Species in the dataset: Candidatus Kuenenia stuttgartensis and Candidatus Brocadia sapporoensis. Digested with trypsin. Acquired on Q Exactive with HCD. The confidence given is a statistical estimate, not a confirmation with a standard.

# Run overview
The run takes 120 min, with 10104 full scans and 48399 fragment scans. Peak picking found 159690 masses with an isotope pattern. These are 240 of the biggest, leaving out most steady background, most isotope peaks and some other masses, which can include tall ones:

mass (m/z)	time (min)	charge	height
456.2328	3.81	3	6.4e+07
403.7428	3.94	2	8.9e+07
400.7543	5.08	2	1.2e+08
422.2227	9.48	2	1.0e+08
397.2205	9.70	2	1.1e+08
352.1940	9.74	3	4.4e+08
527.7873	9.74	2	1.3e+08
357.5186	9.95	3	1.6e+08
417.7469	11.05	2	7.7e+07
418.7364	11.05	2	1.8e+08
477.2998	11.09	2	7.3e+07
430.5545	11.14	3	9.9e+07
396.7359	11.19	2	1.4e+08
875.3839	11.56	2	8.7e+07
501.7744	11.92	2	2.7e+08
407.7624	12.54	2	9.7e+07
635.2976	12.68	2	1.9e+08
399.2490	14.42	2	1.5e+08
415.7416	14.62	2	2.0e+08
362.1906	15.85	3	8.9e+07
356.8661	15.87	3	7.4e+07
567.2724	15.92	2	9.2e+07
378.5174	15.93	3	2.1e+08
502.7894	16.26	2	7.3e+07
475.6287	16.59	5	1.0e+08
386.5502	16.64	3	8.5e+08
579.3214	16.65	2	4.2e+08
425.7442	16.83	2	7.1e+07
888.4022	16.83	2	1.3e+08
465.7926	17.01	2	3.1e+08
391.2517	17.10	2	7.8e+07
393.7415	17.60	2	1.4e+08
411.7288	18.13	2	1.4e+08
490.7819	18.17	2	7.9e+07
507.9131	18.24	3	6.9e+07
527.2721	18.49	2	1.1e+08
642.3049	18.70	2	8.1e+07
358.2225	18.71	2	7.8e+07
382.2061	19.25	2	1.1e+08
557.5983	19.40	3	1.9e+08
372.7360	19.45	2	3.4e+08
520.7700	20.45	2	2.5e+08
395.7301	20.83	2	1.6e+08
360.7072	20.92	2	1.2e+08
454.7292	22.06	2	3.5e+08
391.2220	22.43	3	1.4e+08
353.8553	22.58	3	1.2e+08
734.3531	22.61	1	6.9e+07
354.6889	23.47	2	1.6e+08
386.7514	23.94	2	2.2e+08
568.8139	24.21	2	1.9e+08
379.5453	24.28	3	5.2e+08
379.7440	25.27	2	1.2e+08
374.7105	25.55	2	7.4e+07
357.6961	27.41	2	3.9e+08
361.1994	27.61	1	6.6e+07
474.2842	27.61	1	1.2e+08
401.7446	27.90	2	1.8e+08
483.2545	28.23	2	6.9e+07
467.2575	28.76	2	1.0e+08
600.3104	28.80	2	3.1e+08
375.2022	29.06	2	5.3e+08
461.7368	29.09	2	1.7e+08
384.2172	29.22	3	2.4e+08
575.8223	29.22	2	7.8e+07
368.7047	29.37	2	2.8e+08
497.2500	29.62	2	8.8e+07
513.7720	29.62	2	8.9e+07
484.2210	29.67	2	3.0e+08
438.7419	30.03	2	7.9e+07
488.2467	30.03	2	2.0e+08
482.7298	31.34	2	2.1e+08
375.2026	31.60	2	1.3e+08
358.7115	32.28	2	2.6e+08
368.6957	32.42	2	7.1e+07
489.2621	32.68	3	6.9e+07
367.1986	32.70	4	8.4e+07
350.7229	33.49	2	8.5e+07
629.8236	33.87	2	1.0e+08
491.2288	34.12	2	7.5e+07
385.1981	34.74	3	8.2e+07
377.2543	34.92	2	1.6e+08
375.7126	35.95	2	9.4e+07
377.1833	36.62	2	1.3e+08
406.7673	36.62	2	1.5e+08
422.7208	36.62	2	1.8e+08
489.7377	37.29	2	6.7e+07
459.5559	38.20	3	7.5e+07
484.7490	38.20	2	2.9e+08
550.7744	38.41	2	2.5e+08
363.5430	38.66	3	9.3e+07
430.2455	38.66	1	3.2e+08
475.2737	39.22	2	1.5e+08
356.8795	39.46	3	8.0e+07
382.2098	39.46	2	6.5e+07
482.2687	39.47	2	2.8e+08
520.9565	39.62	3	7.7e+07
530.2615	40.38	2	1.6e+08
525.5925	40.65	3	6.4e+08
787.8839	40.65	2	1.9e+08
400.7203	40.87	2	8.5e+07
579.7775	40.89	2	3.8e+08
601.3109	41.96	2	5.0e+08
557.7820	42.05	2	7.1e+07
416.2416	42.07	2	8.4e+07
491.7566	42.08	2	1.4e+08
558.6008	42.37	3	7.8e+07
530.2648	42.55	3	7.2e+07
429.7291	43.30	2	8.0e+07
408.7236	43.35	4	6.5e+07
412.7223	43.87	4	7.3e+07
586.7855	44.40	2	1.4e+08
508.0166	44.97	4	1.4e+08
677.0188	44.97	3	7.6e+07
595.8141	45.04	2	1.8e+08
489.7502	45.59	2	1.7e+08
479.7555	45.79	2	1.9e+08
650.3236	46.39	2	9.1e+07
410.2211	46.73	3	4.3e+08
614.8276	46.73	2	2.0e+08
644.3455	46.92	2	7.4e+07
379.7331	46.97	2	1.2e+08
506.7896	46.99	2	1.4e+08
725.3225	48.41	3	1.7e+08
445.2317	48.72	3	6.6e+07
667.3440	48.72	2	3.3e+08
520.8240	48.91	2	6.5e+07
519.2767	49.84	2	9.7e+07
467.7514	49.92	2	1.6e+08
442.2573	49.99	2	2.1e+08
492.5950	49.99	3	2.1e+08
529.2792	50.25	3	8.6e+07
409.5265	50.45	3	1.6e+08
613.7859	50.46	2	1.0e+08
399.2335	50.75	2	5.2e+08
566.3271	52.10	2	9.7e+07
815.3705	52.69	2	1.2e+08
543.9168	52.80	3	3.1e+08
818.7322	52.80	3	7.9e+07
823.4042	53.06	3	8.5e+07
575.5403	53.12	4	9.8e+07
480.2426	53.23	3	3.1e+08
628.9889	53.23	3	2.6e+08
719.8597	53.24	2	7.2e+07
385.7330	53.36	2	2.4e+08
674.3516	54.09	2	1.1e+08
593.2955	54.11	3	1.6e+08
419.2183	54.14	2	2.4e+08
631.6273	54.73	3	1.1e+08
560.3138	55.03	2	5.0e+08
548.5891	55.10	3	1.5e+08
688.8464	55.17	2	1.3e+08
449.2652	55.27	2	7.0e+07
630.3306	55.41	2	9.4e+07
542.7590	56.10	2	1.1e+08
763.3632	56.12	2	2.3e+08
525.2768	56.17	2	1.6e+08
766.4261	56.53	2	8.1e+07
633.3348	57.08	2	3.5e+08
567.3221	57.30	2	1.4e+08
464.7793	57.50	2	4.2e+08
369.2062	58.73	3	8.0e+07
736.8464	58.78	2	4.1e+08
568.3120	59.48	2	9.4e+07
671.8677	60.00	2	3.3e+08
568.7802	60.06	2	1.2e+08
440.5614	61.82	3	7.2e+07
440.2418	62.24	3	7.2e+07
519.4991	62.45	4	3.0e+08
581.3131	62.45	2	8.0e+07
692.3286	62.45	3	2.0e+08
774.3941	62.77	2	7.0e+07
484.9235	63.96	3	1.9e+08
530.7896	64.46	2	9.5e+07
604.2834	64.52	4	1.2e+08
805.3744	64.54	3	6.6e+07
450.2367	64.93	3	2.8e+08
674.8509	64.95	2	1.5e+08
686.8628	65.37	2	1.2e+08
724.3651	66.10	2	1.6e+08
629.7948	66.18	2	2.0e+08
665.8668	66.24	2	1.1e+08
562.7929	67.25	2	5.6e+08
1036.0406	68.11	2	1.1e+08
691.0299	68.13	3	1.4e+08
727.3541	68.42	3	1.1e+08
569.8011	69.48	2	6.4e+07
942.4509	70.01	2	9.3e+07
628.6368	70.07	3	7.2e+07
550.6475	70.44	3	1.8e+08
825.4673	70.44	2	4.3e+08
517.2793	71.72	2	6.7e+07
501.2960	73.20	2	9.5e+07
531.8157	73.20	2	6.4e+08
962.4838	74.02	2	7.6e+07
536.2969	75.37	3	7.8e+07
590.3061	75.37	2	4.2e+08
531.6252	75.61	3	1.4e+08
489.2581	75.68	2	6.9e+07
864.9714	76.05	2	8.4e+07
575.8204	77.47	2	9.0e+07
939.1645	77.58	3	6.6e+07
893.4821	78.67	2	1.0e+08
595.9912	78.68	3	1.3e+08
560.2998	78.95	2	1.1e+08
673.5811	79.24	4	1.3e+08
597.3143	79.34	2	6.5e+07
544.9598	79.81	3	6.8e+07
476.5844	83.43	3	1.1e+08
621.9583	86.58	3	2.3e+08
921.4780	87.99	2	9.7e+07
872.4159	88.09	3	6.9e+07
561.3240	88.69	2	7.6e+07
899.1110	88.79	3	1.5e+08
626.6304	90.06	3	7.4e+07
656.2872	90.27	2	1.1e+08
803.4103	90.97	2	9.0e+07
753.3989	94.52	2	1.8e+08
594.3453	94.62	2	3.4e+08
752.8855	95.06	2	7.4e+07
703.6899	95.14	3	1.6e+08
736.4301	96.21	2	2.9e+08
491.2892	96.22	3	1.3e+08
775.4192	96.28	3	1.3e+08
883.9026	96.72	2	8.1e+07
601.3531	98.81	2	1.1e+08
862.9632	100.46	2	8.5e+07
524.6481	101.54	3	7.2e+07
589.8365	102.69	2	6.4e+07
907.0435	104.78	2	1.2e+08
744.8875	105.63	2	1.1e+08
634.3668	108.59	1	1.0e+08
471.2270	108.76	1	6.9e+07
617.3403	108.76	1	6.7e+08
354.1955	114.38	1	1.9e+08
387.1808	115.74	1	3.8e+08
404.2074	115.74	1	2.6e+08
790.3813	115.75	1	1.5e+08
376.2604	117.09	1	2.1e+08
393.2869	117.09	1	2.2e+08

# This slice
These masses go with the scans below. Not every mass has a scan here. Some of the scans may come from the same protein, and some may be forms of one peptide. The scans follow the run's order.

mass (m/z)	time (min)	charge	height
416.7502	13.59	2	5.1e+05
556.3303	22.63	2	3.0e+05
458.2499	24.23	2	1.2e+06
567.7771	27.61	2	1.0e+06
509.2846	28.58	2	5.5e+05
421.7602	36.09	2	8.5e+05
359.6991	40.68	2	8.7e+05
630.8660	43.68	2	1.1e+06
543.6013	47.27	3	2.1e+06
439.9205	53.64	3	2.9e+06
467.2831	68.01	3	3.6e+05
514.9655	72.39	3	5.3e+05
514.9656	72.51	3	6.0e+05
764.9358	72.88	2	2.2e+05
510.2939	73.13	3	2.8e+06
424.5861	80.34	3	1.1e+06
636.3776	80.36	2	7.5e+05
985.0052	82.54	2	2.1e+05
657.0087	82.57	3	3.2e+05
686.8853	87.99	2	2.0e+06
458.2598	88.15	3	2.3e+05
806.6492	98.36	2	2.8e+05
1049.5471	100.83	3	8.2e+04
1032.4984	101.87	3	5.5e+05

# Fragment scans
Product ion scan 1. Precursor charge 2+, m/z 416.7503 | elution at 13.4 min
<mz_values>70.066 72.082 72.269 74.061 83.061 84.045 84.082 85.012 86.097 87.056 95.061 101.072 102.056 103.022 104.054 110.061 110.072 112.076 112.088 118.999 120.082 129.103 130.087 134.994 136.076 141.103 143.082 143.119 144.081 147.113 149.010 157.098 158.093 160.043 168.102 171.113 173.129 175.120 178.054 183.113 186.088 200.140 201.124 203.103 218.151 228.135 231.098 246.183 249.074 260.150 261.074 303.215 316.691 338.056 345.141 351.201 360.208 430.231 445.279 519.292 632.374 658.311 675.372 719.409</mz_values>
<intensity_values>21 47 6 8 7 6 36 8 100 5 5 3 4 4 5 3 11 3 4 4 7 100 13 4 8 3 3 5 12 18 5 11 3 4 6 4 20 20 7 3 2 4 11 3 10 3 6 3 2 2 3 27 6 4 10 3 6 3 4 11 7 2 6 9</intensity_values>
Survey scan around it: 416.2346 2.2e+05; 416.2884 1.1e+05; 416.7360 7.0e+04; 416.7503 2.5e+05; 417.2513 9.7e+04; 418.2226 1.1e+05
Assigned peaks: -
Candidate sequences: no confident match

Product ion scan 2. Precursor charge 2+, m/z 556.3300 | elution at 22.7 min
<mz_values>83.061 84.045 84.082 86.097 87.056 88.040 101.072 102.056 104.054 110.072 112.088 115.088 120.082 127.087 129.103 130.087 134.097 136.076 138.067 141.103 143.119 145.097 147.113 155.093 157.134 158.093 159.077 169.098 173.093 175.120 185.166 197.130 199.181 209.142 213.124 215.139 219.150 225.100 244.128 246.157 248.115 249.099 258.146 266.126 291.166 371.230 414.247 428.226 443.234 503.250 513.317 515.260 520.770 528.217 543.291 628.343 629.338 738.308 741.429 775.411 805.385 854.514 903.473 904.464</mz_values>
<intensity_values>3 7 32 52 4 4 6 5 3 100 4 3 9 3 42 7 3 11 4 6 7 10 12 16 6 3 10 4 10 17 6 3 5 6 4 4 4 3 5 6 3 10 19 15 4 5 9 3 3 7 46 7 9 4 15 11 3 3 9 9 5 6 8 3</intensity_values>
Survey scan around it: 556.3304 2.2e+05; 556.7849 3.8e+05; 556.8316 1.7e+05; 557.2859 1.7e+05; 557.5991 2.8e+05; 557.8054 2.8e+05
Assigned peaks:
84.08 → imm(K-NH3)
86.10 → imm(L/I)
110.07 → imm(H)
129.10 → y1-H2O
130.09 → y1-NH3
147.11 → y1
159.08 → b2
258.15 → b3
291.17 → y3
371.23 → b4
428.23 → y4
515.26 → y5
628.34 → y6
741.43 → y7
854.51 → y8
Candidate sequences:
#1 TGVILISHGSK - 99%
From: Putative sirohydrochlorin cobaltochelatase (KsCSTR_23830, Q1Q3S4, Kuenenia stuttgartiensis)

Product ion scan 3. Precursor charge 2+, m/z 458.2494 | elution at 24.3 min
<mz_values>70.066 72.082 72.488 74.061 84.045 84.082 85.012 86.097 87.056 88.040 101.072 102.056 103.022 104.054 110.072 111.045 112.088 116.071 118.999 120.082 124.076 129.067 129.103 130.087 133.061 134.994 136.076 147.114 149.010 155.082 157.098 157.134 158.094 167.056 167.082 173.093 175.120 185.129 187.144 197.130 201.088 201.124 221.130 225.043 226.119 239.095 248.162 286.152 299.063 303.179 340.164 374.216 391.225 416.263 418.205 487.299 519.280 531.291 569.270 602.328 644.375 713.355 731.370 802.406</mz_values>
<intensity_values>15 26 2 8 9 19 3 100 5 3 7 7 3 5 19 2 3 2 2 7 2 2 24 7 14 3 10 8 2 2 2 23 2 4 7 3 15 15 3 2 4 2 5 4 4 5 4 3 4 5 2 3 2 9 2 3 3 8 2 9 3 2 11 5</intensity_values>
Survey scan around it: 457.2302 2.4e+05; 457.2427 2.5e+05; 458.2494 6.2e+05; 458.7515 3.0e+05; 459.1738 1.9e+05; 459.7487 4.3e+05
Assigned peaks:
84.05 → imm(E-H2O)
86.10 → imm(L/I)
88.04 → imm(D)
101.07 → imm(Q)
102.06 → imm(E)
112.09 → imm(R-NH3)
157.13 → a2
158.09 → y1-NH3
173.09 → internal-AE-CO
175.12 → y1
185.13 → b2
201.09 → internal-AE
286.15 → y2-NH3
303.18 → y2
416.26 → y3
531.29 → y4
602.33 → y5
713.36 → y6-H2O
731.37 → y6
802.41 → y7
Candidate sequences:
#1 LAEADIQR - 99%
From: Pyruvate:ferredoxin (Flavodoxin) oxidoreductase (nifJ, Q1Q552, Kuenenia stuttgartiensis)

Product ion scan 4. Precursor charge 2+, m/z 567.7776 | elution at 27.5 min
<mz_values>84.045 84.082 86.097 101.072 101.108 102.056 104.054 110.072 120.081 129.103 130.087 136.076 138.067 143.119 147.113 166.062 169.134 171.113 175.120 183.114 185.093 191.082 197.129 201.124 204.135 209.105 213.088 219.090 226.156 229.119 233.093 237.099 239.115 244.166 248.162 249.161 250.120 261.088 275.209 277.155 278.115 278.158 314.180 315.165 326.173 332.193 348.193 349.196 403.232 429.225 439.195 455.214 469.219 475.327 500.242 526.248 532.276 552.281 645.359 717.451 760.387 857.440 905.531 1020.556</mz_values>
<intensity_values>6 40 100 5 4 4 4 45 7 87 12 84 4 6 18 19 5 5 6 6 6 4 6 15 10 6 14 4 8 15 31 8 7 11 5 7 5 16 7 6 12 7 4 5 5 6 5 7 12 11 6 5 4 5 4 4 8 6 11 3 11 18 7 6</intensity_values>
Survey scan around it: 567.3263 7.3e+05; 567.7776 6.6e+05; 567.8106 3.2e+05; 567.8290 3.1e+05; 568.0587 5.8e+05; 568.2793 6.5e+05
Assigned peaks:
84.05 → imm(E-H2O)
84.08 → imm(K-NH3)
86.10 → imm(L/I)
101.07 → imm(Q)
101.11 → imm(K)
102.06 → imm(E)
129.10 → y1-H2O
130.09 → y1-NH3
136.08 → imm(Y)
147.11 → y1
185.09 → internal-PD-CO
201.12 → internal-DL-CO
204.14 → y2
213.09 → internal-PD
229.12 → internal-DL
250.12 → a2
261.09 → b2-NH3
278.12 → b2
314.18 → y6-H2O^2
315.17 → y3-NH3
326.17 → internal-PDL
332.19 → y3
403.23 → y4
429.23 → y8^2
455.21 → internal-PDLE
532.28 → y5
645.36 → y6
760.39 → y7
857.44 → y8
Candidate sequences:
#1 YNPDLEAQGK - 99%
From: Pyruvate:ferredoxin (Flavodoxin) oxidoreductase (nifJ, Q1Q552, Kuenenia stuttgartiensis)

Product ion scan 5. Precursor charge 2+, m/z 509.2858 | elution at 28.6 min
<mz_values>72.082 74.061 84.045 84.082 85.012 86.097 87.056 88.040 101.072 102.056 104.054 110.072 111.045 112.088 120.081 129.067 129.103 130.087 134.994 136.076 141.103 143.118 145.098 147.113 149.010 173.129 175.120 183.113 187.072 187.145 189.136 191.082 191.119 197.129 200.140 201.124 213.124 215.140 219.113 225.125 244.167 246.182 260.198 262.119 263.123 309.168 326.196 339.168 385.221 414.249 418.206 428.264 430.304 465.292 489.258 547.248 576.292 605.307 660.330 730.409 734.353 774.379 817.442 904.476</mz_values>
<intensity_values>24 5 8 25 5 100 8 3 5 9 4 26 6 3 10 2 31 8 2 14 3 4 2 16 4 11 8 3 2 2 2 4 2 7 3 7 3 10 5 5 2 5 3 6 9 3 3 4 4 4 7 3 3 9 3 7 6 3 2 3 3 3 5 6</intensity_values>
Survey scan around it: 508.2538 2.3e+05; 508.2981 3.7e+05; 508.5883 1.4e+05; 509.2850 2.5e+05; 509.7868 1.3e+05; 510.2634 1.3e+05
Assigned peaks:
84.05 → imm(E-H2O)
84.08 → imm(K-NH3)
86.10 → imm(L/I)
87.06 → imm(N)
102.06 → imm(E)
129.10 → y1-H2O
130.09 → y1-NH3
147.11 → y1
173.13 → a2
183.11 → b2-H2O
201.12 → b2
260.20 → y2
430.30 → y4
730.41 → y7
817.44 → y8
904.48 → y9
Candidate sequences:
#1 ISSGNEGLLK - 99%
From: Putative sirohydrochlorin cobaltochelatase (KsCSTR_23830, Q1Q3S4, Kuenenia stuttgartiensis)

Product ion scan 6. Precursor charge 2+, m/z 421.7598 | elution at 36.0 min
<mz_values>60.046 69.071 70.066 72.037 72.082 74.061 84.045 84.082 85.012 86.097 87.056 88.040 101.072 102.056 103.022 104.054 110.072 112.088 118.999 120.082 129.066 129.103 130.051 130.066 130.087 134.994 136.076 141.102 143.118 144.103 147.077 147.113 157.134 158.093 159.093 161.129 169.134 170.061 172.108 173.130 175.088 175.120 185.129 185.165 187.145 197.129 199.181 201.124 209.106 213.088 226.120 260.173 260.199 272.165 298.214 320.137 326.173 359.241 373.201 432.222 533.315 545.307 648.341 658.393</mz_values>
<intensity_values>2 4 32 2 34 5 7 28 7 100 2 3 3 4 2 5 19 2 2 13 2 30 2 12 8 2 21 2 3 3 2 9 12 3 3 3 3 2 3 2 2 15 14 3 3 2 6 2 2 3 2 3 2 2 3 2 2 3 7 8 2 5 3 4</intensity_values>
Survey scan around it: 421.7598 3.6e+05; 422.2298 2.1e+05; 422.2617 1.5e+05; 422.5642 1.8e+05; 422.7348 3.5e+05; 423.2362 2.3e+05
Assigned peaks:
86.10 → imm(L/I)
88.04 → imm(D)
112.09 → imm(R-NH3)
157.13 → a2
158.09 → y1-NH3
175.12 → y1
185.13 → b2
298.21 → b3
432.22 → y4
545.31 → y5
658.39 → y6
Candidate sequences:
#1 IALIAADR - 95%
From: Putative sirohydrochlorin cobaltochelatase (KsCSTR_23830, Q1Q3S4, Kuenenia stuttgartiensis)

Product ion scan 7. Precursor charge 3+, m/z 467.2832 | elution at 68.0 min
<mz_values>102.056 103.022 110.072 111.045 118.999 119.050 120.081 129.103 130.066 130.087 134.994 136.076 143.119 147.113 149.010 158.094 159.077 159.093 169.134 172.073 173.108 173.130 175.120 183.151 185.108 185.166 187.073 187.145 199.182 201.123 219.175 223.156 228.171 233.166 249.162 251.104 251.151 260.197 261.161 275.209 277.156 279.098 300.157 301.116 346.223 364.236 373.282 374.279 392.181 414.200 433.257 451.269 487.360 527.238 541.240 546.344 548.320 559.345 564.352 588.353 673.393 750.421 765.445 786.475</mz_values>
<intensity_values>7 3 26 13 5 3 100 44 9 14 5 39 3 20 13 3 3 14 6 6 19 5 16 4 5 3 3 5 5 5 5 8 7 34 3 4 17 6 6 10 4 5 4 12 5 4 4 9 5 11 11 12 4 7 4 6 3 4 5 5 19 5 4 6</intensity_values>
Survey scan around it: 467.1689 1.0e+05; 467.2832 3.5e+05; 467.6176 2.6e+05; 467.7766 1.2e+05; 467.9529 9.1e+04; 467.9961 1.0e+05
Assigned peaks:
110.07 → imm(H)
129.10 → y1-H2O
130.09 → y1-NH3
136.08 → imm(Y)
147.11 → y1
223.16 → a2
251.15 → b2
275.21 → y2
300.16 → internal-LAD
346.22 → b3-H2O
364.24 → b3
374.28 → y3
392.18 → internal-DYL
433.26 → b4-H2O
451.27 → b4
487.36 → y4
546.34 → b5-H2O
564.35 → b5
750.42 → b7
765.45 → y6
Candidate sequences:
#1 HLLSLADYLVKK - 99%
From: Pyruvate:ferredoxin (Flavodoxin) oxidoreductase (nifJ, Q1Q552, Kuenenia stuttgartiensis)

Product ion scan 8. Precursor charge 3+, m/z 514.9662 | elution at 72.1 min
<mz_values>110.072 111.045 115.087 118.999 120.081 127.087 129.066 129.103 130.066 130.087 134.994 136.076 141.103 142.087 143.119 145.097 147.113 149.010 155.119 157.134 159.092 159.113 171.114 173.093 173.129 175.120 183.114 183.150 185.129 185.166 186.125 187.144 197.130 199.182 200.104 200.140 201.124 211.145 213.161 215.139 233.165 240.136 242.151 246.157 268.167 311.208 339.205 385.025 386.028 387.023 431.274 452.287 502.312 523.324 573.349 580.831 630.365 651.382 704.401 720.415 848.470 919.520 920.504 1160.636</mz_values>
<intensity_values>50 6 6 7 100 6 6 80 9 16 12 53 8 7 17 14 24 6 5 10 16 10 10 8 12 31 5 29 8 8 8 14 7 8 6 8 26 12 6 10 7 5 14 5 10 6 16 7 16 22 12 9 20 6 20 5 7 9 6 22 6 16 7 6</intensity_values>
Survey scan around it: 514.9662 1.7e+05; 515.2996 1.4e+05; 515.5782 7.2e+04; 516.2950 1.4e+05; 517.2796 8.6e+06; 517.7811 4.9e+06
Assigned peaks:
120.08 → imm(F)
145.10 → a2
173.09 → b2
175.12 → y1
200.10 → internal-AAG
242.15 → a3
268.17 → internal-PLG
339.21 → internal-PLGA
431.27 → y4
452.29 → internal-PLGAI
502.31 → y5
523.32 → internal-PLGAIA
573.35 → y6
580.83 → y12^2
720.42 → y7
848.47 → y8
919.52 → y9
Candidate sequences:
#1 ATPLGAIAQFAAGGK(me)R - 85%
#2 another sequence or form - 15%
From: Pyruvate:ferredoxin (Flavodoxin) oxidoreductase (nifJ, Q1Q552, Kuenenia stuttgartiensis)

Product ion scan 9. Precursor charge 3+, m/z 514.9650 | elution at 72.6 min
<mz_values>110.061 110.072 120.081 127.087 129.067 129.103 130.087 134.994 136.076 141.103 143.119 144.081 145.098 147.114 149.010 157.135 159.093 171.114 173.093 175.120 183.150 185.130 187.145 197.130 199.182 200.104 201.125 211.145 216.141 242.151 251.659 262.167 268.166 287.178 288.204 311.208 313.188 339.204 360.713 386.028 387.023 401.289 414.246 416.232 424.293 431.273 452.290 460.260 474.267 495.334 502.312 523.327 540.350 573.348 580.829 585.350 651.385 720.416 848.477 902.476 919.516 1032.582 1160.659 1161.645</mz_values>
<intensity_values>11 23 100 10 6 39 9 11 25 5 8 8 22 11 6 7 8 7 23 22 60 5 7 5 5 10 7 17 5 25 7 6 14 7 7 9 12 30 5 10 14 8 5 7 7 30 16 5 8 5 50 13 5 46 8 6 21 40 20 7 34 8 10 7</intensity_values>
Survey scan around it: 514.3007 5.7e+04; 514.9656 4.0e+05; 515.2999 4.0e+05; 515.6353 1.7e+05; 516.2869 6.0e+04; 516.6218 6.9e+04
The same precursor as scan 8 and at about the same time. Recurring here: that scan's y1, y4, y5, y6, y7, y8, y9 and y12^2.
Assigned peaks:
120.08 → imm(F)
129.07 → internal-GA
143.12 → internal-LG-CO
145.10 → a2
157.14 → internal-AI-CO
171.11 → internal-LG
173.09 → b2
175.12 → y1
183.15 → internal-PL-CO
185.13 → internal-AI
200.10 → internal-AQ
211.15 → internal-PL
216.14 → y4^2
242.15 → a3
251.66 → y5^2
268.17 → internal-PLG
287.18 → y6^2
313.19 → internal-IAQ
339.20 → internal-PLGA
360.71 → y7^2
414.25 → y4-NH3
416.23 → y8-NH3^2
431.27 → y4
452.29 → internal-PLGAI
460.26 → y9^2
502.31 → y5
523.33 → internal-PLGAIA
573.35 → y6
580.83 → y12^2
720.42 → y7
848.48 → y8
919.52 → y9
1160.66 → y12
Candidate sequences:
#1 ATPLGAIAQFAAGGK(me)R - 85%
#2 another sequence or form - 15%
From: Pyruvate:ferredoxin (Flavodoxin) oxidoreductase (nifJ, Q1Q552, Kuenenia stuttgartiensis)

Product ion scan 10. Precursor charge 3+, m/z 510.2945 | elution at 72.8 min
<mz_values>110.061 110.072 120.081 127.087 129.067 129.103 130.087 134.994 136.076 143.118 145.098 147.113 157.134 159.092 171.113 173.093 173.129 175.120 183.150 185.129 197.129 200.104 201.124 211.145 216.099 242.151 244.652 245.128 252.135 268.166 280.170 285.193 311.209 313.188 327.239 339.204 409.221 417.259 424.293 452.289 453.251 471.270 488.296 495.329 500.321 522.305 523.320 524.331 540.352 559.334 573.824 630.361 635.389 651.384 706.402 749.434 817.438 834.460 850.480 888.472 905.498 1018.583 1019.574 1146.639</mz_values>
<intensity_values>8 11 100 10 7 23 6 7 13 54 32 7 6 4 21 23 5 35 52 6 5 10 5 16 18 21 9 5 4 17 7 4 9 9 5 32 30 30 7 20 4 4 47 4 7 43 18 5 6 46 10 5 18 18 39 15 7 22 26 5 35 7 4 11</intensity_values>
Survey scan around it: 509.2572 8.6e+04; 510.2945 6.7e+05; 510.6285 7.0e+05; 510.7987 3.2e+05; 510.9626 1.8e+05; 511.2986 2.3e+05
Compared with scan 9, the neutral mass is about 14.01 Da lighter. Shared peaks include scan 9's b2 and y1. Shifted by that mass, divided by the ion's charge: scan 9's y4 to 417.26, y5 to 488.30, y5^2 to 244.65, y6 to 559.33, y6^2 to 280.17.
Assigned peaks:
120.08 → imm(F)
129.07 → internal-GA
143.12 → internal-LG-CO
145.10 → a2
157.13 → internal-AI-CO
171.11 → internal-LG
173.09 → b2
175.12 → y1
183.15 → internal-PL-CO
185.13 → internal-AI
200.10 → internal-AQ
211.15 → internal-PL
242.15 → a3
244.65 → y5^2
252.14 → b3-H2O
268.17 → internal-PLG
280.17 → y6^2
313.19 → internal-IAQ
339.20 → internal-PLGA
409.22 → y8-NH3^2
417.26 → y4
452.29 → internal-PLGAI
453.25 → y9^2
471.27 → y5-NH3
488.30 → y5
559.33 → y6
573.82 → y12^2
630.36 → y13^2
706.40 → y7
817.44 → y8-NH3
834.46 → y8
888.47 → y9-NH3
905.50 → y9
1018.58 → y10
1146.64 → y12
Candidate sequences:
#1 ATPLGAIAQFAAGGKR - 99%
From: Pyruvate:ferredoxin (Flavodoxin) oxidoreductase (nifJ, Q1Q552, Kuenenia stuttgartiensis)

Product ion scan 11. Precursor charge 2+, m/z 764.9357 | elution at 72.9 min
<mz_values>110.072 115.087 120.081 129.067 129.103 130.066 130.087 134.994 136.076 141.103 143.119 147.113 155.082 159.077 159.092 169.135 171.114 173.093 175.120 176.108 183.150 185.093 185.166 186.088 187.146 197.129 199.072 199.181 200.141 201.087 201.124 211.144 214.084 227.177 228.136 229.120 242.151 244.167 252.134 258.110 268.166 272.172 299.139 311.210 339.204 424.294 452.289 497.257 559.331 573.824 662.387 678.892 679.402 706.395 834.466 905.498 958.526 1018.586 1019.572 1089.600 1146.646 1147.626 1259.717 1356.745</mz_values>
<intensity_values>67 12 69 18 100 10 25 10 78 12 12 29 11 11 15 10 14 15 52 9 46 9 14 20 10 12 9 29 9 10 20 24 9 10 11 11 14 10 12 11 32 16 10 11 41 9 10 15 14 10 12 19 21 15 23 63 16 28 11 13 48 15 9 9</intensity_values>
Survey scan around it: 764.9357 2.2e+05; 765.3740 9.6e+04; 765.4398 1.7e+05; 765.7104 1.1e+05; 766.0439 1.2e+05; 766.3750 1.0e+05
The same neutral mass as scan 10, in a different charge state and at about the same time. The peaks in common include scan 10's y1, y6, y7, y8, y9, y10, y12 and y12^2.
Assigned peaks:
120.08 → imm(F)
155.08 → b2-H2O
173.09 → b2
175.12 → y1
186.09 → internal-AGG
242.15 → a3
252.13 → b3-H2O
268.17 → internal-PLG
339.20 → internal-PLGA
452.29 → internal-PLGAI
559.33 → y6
573.82 → y12^2
678.89 → y14^2
706.40 → y7
834.47 → y8
905.50 → y9
1018.59 → y10
1089.60 → y11
1146.65 → y12
1259.72 → y13
Candidate sequences:
#1 ATPLGAIAQFAAGGKR - 99%
From: Pyruvate:ferredoxin (Flavodoxin) oxidoreductase (nifJ, Q1Q552, Kuenenia stuttgartiensis)

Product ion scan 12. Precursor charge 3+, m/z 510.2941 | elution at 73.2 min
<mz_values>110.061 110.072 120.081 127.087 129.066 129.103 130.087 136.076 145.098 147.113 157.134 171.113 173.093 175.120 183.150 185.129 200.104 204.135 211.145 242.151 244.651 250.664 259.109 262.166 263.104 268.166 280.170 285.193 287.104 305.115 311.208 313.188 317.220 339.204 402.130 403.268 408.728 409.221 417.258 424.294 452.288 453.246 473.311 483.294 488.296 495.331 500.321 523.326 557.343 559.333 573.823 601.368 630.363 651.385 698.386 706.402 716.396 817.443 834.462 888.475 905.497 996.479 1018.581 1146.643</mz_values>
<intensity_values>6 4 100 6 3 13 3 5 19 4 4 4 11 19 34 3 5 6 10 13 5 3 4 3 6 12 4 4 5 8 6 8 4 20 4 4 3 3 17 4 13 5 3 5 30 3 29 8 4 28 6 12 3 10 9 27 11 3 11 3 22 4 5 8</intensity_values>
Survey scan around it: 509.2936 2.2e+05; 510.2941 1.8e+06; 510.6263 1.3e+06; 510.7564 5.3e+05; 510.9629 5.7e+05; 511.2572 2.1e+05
The same precursor as scan 10 and at about the same time. Shared peaks include scan 10's y6^2, y7, y8, y9, y10, y12, y12^2 and y13^2.
Assigned peaks:
120.08 → imm(F)
129.07 → internal-GA
145.10 → a2
157.13 → internal-AI-CO
171.11 → internal-LG
173.09 → b2
175.12 → y1
183.15 → internal-PL-CO
185.13 → internal-AI
200.10 → internal-AQ
211.15 → internal-PL
242.15 → a3
244.65 → y5^2
268.17 → internal-PLG
280.17 → y6^2
313.19 → internal-IAQ
339.20 → internal-PLGA
409.22 → y8-NH3^2
417.26 → y4
452.29 → internal-PLGAI
488.30 → y5
523.33 → internal-PLGAIA
559.33 → y6
573.82 → y12^2
630.36 → y13^2
706.40 → y7
834.46 → y8
888.48 → y9-NH3
905.50 → y9
1018.58 → y10
1146.64 → y12
Candidate sequences:
#1 ATPLGAIAQFAAGGKR - 99%
From: Pyruvate:ferredoxin (Flavodoxin) oxidoreductase (nifJ, Q1Q552, Kuenenia stuttgartiensis)

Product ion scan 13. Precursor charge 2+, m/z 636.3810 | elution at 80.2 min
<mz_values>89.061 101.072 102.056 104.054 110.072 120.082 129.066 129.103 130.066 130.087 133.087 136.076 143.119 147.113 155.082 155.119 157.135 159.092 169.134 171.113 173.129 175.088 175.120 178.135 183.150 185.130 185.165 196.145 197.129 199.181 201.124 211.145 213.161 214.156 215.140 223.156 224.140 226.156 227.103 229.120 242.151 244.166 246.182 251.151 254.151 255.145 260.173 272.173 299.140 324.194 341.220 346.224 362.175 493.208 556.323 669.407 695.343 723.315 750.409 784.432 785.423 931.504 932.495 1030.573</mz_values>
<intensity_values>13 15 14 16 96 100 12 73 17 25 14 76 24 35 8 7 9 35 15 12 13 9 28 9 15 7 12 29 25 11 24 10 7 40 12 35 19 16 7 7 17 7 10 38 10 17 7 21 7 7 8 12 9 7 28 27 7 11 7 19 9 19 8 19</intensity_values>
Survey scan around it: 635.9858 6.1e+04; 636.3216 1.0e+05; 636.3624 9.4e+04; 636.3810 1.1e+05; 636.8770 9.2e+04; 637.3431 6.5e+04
Against scan 7, the neutral mass is about 128.08 Da lighter. Recurring here: scan 7's b2, b7 and y1.
Assigned peaks:
110.07 → imm(H)
129.10 → y1-H2O
130.09 → y1-NH3
136.08 → imm(Y)
147.11 → y1
223.16 → a2
246.18 → y2
251.15 → b2
346.22 → b3-H2O
750.41 → b7
Candidate sequences:
#1 HLLSLADYLVK - 90%
From: Pyruvate:ferredoxin (Flavodoxin) oxidoreductase (nifJ, Q1Q552, Kuenenia stuttgartiensis)

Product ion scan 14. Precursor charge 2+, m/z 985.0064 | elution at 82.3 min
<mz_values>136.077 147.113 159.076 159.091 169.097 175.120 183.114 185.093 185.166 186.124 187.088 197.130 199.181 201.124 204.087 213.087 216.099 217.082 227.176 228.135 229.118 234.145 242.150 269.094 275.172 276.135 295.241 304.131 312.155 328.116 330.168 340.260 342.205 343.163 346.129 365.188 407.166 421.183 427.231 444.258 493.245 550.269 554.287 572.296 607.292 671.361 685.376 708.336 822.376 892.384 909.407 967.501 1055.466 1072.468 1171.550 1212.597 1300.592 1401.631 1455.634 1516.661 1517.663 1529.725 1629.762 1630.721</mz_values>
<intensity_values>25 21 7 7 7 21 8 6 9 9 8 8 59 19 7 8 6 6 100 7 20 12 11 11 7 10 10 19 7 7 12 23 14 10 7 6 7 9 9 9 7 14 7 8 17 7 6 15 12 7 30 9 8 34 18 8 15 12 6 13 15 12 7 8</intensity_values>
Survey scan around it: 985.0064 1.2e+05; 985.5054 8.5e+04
Assigned peaks:
136.08 → imm(Y)
147.11 → y1
159.08 → internal-TG
199.18 → a2
201.12 → internal-LD-CO
216.10 → internal-NT
217.08 → internal-DT
227.18 → b2
229.12 → internal-LD
234.15 → y2
312.16 → internal-LDT-H2O
330.17 → internal-LDT
340.26 → b3
342.21 → internal-ILD
365.19 → y3
493.25 → y4
550.27 → y5
607.29 → y6
708.34 → y7
822.38 → y8
892.38 → y9-NH3
909.41 → y9
1055.47 → y10-NH3
1072.47 → y10
1171.55 → y11
1300.59 → y12
1401.63 → y13
1516.66 → y14
1517.66 → y14 iso1
1629.76 → y15
Candidate sequences:
#1 LLILDTEVYSNTGGQMSK - 99%
From: Pyruvate:ferredoxin (Flavodoxin) oxidoreductase (nifJ, Q1Q552, Kuenenia stuttgartiensis)

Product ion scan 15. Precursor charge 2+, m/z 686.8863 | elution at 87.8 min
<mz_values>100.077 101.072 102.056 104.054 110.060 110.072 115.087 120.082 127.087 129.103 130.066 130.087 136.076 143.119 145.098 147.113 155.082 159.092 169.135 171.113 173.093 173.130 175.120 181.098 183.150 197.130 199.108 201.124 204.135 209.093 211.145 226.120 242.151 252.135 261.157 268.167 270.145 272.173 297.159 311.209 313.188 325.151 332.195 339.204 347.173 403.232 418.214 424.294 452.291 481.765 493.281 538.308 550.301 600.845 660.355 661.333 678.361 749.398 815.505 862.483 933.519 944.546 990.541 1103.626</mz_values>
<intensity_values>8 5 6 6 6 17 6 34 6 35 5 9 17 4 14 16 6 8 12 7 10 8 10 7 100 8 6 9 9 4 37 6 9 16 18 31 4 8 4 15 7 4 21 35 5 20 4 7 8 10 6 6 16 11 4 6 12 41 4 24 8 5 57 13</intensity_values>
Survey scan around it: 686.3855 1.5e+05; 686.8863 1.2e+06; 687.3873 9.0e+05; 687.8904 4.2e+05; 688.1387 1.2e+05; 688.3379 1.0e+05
Relative to scan 11, this peptide measures about 156.10 Da lighter. Recurring here: scan 11's b2. Shifted by that mass: scan 11's y6 to 403.23 (y5 here), y7 to 550.30 (y6 here), y8 to 678.36 (y7 here), y9 to 749.40 (y8 here), y10 to 862.48 (y9 here).
Assigned peaks:
101.07 → imm(Q)
120.08 → imm(F)
129.10 → y1-H2O
130.09 → y1-NH3
143.12 → internal-LG-CO
145.10 → a2
147.11 → y1
155.08 → b2-H2O
171.11 → internal-LG
173.09 → b2
181.10 → internal-TP-H2O
183.15 → internal-PL-CO
199.11 → internal-TP
204.14 → y2
211.15 → internal-PL
242.15 → a3
252.14 → b3-H2O
261.16 → y3
268.17 → internal-PLG
270.15 → b3
313.19 → internal-IAQ
332.20 → y4
339.20 → internal-PLGA
347.17 → internal-AQF
403.23 → y5
452.29 → internal-PLGAI
493.28 → b6-H2O
550.30 → y6
600.85 → y13^2
661.33 → y7-NH3
678.36 → y7
749.40 → y8
862.48 → y9
933.52 → y10
990.54 → y11
1103.63 → y12
Candidate sequences:
#1 ATPLGAIAQFAAGGK - 99%
From: Pyruvate:ferredoxin (Flavodoxin) oxidoreductase (nifJ, Q1Q552, Kuenenia stuttgartiensis)

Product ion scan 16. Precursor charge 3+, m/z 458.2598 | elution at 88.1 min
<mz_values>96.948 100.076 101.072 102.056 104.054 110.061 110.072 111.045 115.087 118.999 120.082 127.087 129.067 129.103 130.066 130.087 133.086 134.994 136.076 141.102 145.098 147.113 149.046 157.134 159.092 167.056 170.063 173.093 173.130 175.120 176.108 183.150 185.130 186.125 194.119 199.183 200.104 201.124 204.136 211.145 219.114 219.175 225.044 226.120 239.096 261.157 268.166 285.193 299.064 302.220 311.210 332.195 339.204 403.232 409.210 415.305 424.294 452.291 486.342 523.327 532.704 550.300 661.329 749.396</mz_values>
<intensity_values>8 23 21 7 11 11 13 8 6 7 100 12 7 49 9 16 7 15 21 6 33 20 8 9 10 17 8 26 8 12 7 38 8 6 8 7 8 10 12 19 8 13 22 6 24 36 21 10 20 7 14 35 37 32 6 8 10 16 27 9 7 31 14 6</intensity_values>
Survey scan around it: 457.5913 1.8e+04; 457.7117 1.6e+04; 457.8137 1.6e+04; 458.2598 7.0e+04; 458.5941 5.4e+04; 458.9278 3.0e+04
The same neutral mass as scan 15, at another charge and at about the same time. Recurring here: scan 15's b2, y1, y2, y3, y4, y5, y6 and y8.
Assigned peaks:
101.07 → imm(Q)
120.08 → imm(F)
129.10 → y1-H2O
130.09 → y1-NH3
145.10 → a2
147.11 → y1
173.09 → b2
186.13 → y2-H2O
200.10 → internal-AAG
204.14 → y2
261.16 → y3
268.17 → internal-PLG
332.20 → y4
339.20 → internal-PLGA
403.23 → y5
452.29 → internal-PLGAI
523.33 → internal-PLGAIA
550.30 → y6
661.33 → y7-NH3
749.40 → y8
Candidate sequences:
#1 ATPLGAIAQFAAGGK - 99%
From: Pyruvate:ferredoxin (Flavodoxin) oxidoreductase (nifJ, Q1Q552, Kuenenia stuttgartiensis)

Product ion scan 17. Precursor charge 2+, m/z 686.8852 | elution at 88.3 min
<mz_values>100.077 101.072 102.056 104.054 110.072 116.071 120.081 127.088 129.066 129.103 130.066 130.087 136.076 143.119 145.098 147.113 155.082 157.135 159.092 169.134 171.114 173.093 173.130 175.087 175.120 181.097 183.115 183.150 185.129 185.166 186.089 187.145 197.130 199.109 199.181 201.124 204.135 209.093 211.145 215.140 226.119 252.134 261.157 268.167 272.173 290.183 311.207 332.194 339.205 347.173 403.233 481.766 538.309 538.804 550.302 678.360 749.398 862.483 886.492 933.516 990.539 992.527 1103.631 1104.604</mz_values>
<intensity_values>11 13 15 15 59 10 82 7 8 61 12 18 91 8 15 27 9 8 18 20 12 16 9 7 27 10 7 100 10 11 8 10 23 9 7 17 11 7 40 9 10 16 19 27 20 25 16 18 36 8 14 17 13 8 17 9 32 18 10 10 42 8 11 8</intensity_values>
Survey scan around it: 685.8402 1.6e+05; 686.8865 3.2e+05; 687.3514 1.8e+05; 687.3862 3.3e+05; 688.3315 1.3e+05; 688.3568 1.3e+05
Same neutral mass as scan 16, at another charge and at about the same time. The peaks in common include scan 16's b2, y1, y2, y3, y4, y5, y6 and y8.
Assigned peaks:
101.07 → imm(Q)
120.08 → imm(F)
129.10 → y1-H2O
130.09 → y1-NH3
145.10 → a2
147.11 → y1
155.08 → b2-H2O
173.09 → b2
186.09 → internal-AGG
204.14 → y2
252.13 → b3-H2O
261.16 → y3
268.17 → internal-PLG
332.19 → y4
339.21 → internal-PLGA
347.17 → internal-AQF
403.23 → y5
550.30 → y6
678.36 → y7
749.40 → y8
862.48 → y9
933.52 → y10
990.54 → y11
1103.63 → y12
Candidate sequences:
#1 ATPLGAIAQFAAGGK - 99%
From: Pyruvate:ferredoxin (Flavodoxin) oxidoreductase (nifJ, Q1Q552, Kuenenia stuttgartiensis)

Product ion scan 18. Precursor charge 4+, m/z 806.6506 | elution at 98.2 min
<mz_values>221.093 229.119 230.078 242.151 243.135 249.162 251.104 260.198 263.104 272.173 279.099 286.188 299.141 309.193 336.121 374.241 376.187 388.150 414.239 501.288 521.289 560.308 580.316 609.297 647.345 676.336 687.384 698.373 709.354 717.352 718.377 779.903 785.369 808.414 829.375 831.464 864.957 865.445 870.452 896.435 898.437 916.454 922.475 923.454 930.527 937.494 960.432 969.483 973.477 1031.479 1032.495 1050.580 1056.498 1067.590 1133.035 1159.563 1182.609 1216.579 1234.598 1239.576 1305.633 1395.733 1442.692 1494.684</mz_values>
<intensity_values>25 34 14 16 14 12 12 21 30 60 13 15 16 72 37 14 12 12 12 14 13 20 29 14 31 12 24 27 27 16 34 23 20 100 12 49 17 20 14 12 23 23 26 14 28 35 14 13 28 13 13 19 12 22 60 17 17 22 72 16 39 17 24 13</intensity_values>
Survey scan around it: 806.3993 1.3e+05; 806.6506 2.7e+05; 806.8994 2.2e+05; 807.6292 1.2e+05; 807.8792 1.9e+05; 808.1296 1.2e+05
Assigned peaks:
221.09 → internal-GY
229.12 → internal-DI
230.08 → internal-GGD
251.10 → internal-YD-CO
260.20 → y2
279.10 → internal-YD
336.12 → internal-GYD
374.24 → y3
388.15 → internal-SGEN
501.29 → b4
560.31 → y5
647.35 → y6
687.38 → b6
698.37 → y14^2
718.38 → y7
779.90 → y15^2
808.41 → y16^2
831.46 → y8
864.96 → y17^2
898.44 → b9-H2O
916.45 → b9
922.48 → y18^2
930.53 → y9
973.48 → b10
1032.50 → y20^2
1050.58 → y10-NH3
1067.59 → y10
1159.56 → b11
1182.61 → y11
1216.58 → b12
1395.73 → y14
1494.68 → b14
Candidate sequences:
#1 KSVWSVGGDGWGYDIGYGGVDHVLASGENIK picked at isotope +1 - 99%
From: Pyruvate:ferredoxin (Flavodoxin) oxidoreductase (nifJ, Q1Q552, Kuenenia stuttgartiensis)

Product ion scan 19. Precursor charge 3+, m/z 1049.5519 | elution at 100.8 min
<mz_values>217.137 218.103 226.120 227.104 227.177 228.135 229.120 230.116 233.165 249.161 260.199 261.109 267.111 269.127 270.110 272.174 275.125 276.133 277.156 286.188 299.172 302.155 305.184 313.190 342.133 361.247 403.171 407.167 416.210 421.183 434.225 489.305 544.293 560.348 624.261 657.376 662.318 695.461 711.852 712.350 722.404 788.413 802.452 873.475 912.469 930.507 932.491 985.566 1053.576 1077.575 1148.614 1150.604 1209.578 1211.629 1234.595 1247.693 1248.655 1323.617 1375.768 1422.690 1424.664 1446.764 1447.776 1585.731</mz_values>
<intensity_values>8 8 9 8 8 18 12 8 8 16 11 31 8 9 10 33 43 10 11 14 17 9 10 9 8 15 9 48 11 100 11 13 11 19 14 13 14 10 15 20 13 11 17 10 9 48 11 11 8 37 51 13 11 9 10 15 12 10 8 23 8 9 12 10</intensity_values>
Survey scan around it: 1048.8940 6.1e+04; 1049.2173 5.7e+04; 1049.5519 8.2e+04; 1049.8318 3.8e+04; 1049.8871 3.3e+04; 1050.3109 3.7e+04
Assigned peaks:
226.12 → b2-NH3
260.20 → y2
276.13 → internal-AFG
299.17 → internal-AQV
302.16 → internal-IGM
313.19 → internal-IAQ
361.25 → y3
489.31 → y4
544.29 → b5
560.35 → y5
657.38 → b6
662.32 → b12^2
711.85 → b13^2
712.35 → b13^2 iso1
788.41 → b7
802.45 → y7
873.48 → y8
930.51 → y9
1077.58 → y10
1148.61 → y11
1209.58 → b11
1247.69 → y12
1323.62 → b12
1422.69 → b13
1446.76 → y14
1447.78 → y14 iso1
1585.73 → b14
Candidate sequences:
#1 KNIGMIMSNYGNVYIAQVAFGANQAQTLK picked at isotope +2 - 90%
From: Pyruvate:ferredoxin (Flavodoxin) oxidoreductase (nifJ, Q1Q552, Kuenenia stuttgartiensis)

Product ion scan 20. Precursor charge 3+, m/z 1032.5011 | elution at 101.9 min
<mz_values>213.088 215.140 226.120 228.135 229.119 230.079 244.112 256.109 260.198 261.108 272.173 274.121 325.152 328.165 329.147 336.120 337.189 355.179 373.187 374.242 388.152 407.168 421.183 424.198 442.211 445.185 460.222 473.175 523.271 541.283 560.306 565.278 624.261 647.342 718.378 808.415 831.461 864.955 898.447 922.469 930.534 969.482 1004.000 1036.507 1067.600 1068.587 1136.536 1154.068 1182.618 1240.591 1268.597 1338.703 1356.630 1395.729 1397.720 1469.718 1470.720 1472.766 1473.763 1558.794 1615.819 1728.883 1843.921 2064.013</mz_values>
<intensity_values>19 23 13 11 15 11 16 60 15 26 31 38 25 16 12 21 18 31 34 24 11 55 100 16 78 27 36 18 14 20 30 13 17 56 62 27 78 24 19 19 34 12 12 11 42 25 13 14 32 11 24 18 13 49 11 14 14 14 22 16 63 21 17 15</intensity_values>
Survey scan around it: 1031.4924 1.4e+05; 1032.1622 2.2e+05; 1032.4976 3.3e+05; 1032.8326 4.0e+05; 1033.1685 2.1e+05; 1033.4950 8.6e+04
Assigned peaks:
228.14 → internal-NI
229.12 → internal-DI
230.08 → internal-GGD
256.11 → internal-WS-H2O
260.20 → y2
274.12 → internal-WS
329.15 → internal-VGGD
336.12 → internal-GYD
355.18 → b3-H2O
373.19 → b3
374.24 → y3
388.15 → internal-SGEN
442.21 → b4-H2O
460.22 → b4
541.28 → b5-H2O
560.31 → y5
647.34 → y6
718.38 → y7
808.42 → y16^2
831.46 → y8
864.96 → y17^2
922.47 → y18^2
930.53 → y9
1004.00 → y19^2
1067.60 → y10
1154.07 → y22^2
1182.62 → y11
1268.60 → y25^2
1338.70 → y13
1395.73 → y14
1558.79 → y15
1615.82 → y16
1843.92 → y18
2064.01 → y20
Candidate sequences:
#1 SVWSVGGDGWGYDIGYGGVDHVLASGENIK picked at isotope +1 - 98%
From: Pyruvate:ferredoxin (Flavodoxin) oxidoreductase (nifJ, Q1Q552, Kuenenia stuttgartiensis)

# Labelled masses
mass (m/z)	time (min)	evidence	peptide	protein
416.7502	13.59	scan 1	unassigned	-
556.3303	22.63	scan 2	TGVILISHGSK	Putative sirohydrochlorin cobaltochelatase (Q1Q3S4)
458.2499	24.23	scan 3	LAEADIQR	nifJ
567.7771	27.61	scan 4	YNPDLEAQGK	nifJ
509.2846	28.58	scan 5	ISSGNEGLLK	Putative sirohydrochlorin cobaltochelatase (Q1Q3S4)
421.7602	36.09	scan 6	IALIAADR	Putative sirohydrochlorin cobaltochelatase (Q1Q3S4)
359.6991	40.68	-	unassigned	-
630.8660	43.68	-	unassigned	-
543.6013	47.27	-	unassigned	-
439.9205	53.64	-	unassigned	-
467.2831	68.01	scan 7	HLLSLADYLVKK	nifJ
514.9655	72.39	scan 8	ATPLGAIAQFAAGGK(me)R	nifJ
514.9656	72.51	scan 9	ATPLGAIAQFAAGGK(me)R	nifJ
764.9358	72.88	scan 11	ATPLGAIAQFAAGGKR	nifJ
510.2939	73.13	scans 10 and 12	ATPLGAIAQFAAGGKR	nifJ
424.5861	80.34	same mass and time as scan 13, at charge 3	HLLSLADYLVK	nifJ
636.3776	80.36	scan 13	HLLSLADYLVK	nifJ
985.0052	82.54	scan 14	LLILDTEVYSNTGGQMSK	nifJ
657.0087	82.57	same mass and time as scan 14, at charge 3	LLILDTEVYSNTGGQMSK	nifJ
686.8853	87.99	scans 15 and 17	ATPLGAIAQFAAGGK	nifJ
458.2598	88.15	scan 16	ATPLGAIAQFAAGGK	nifJ
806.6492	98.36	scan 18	KSVWSVGGDGWGYDIGYGGVDHVLASGENIK picked at isotope +1	nifJ
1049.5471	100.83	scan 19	KNIGMIMSNYGNVYIAQVAFGANQAQTLK picked at isotope +2	nifJ
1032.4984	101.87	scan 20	SVWSVGGDGWGYDIGYGGVDHVLASGENIK picked at isotope +1	nifJ

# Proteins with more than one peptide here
- Scans 2, 5 and 6: 3 peptides of Putative sirohydrochlorin cobaltochelatase (KsCSTR_23830, Q1Q3S4, Kuenenia stuttgartiensis). These scans cover residues 3-23 and 109-116 of its 337 residues.
- Scans 3, 4, 7, 8, 9, 10, 11, 12, 13, 14, 15, 16, 17, 18, 19 and 20: 10 peptides of Pyruvate:ferredoxin (Flavodoxin) oxidoreductase (nifJ, Q1Q552, Kuenenia stuttgartiensis). These scans cover residues 967-1042, 1046-1074, 1122-1131 and 1172-1179 of its 1192 residues.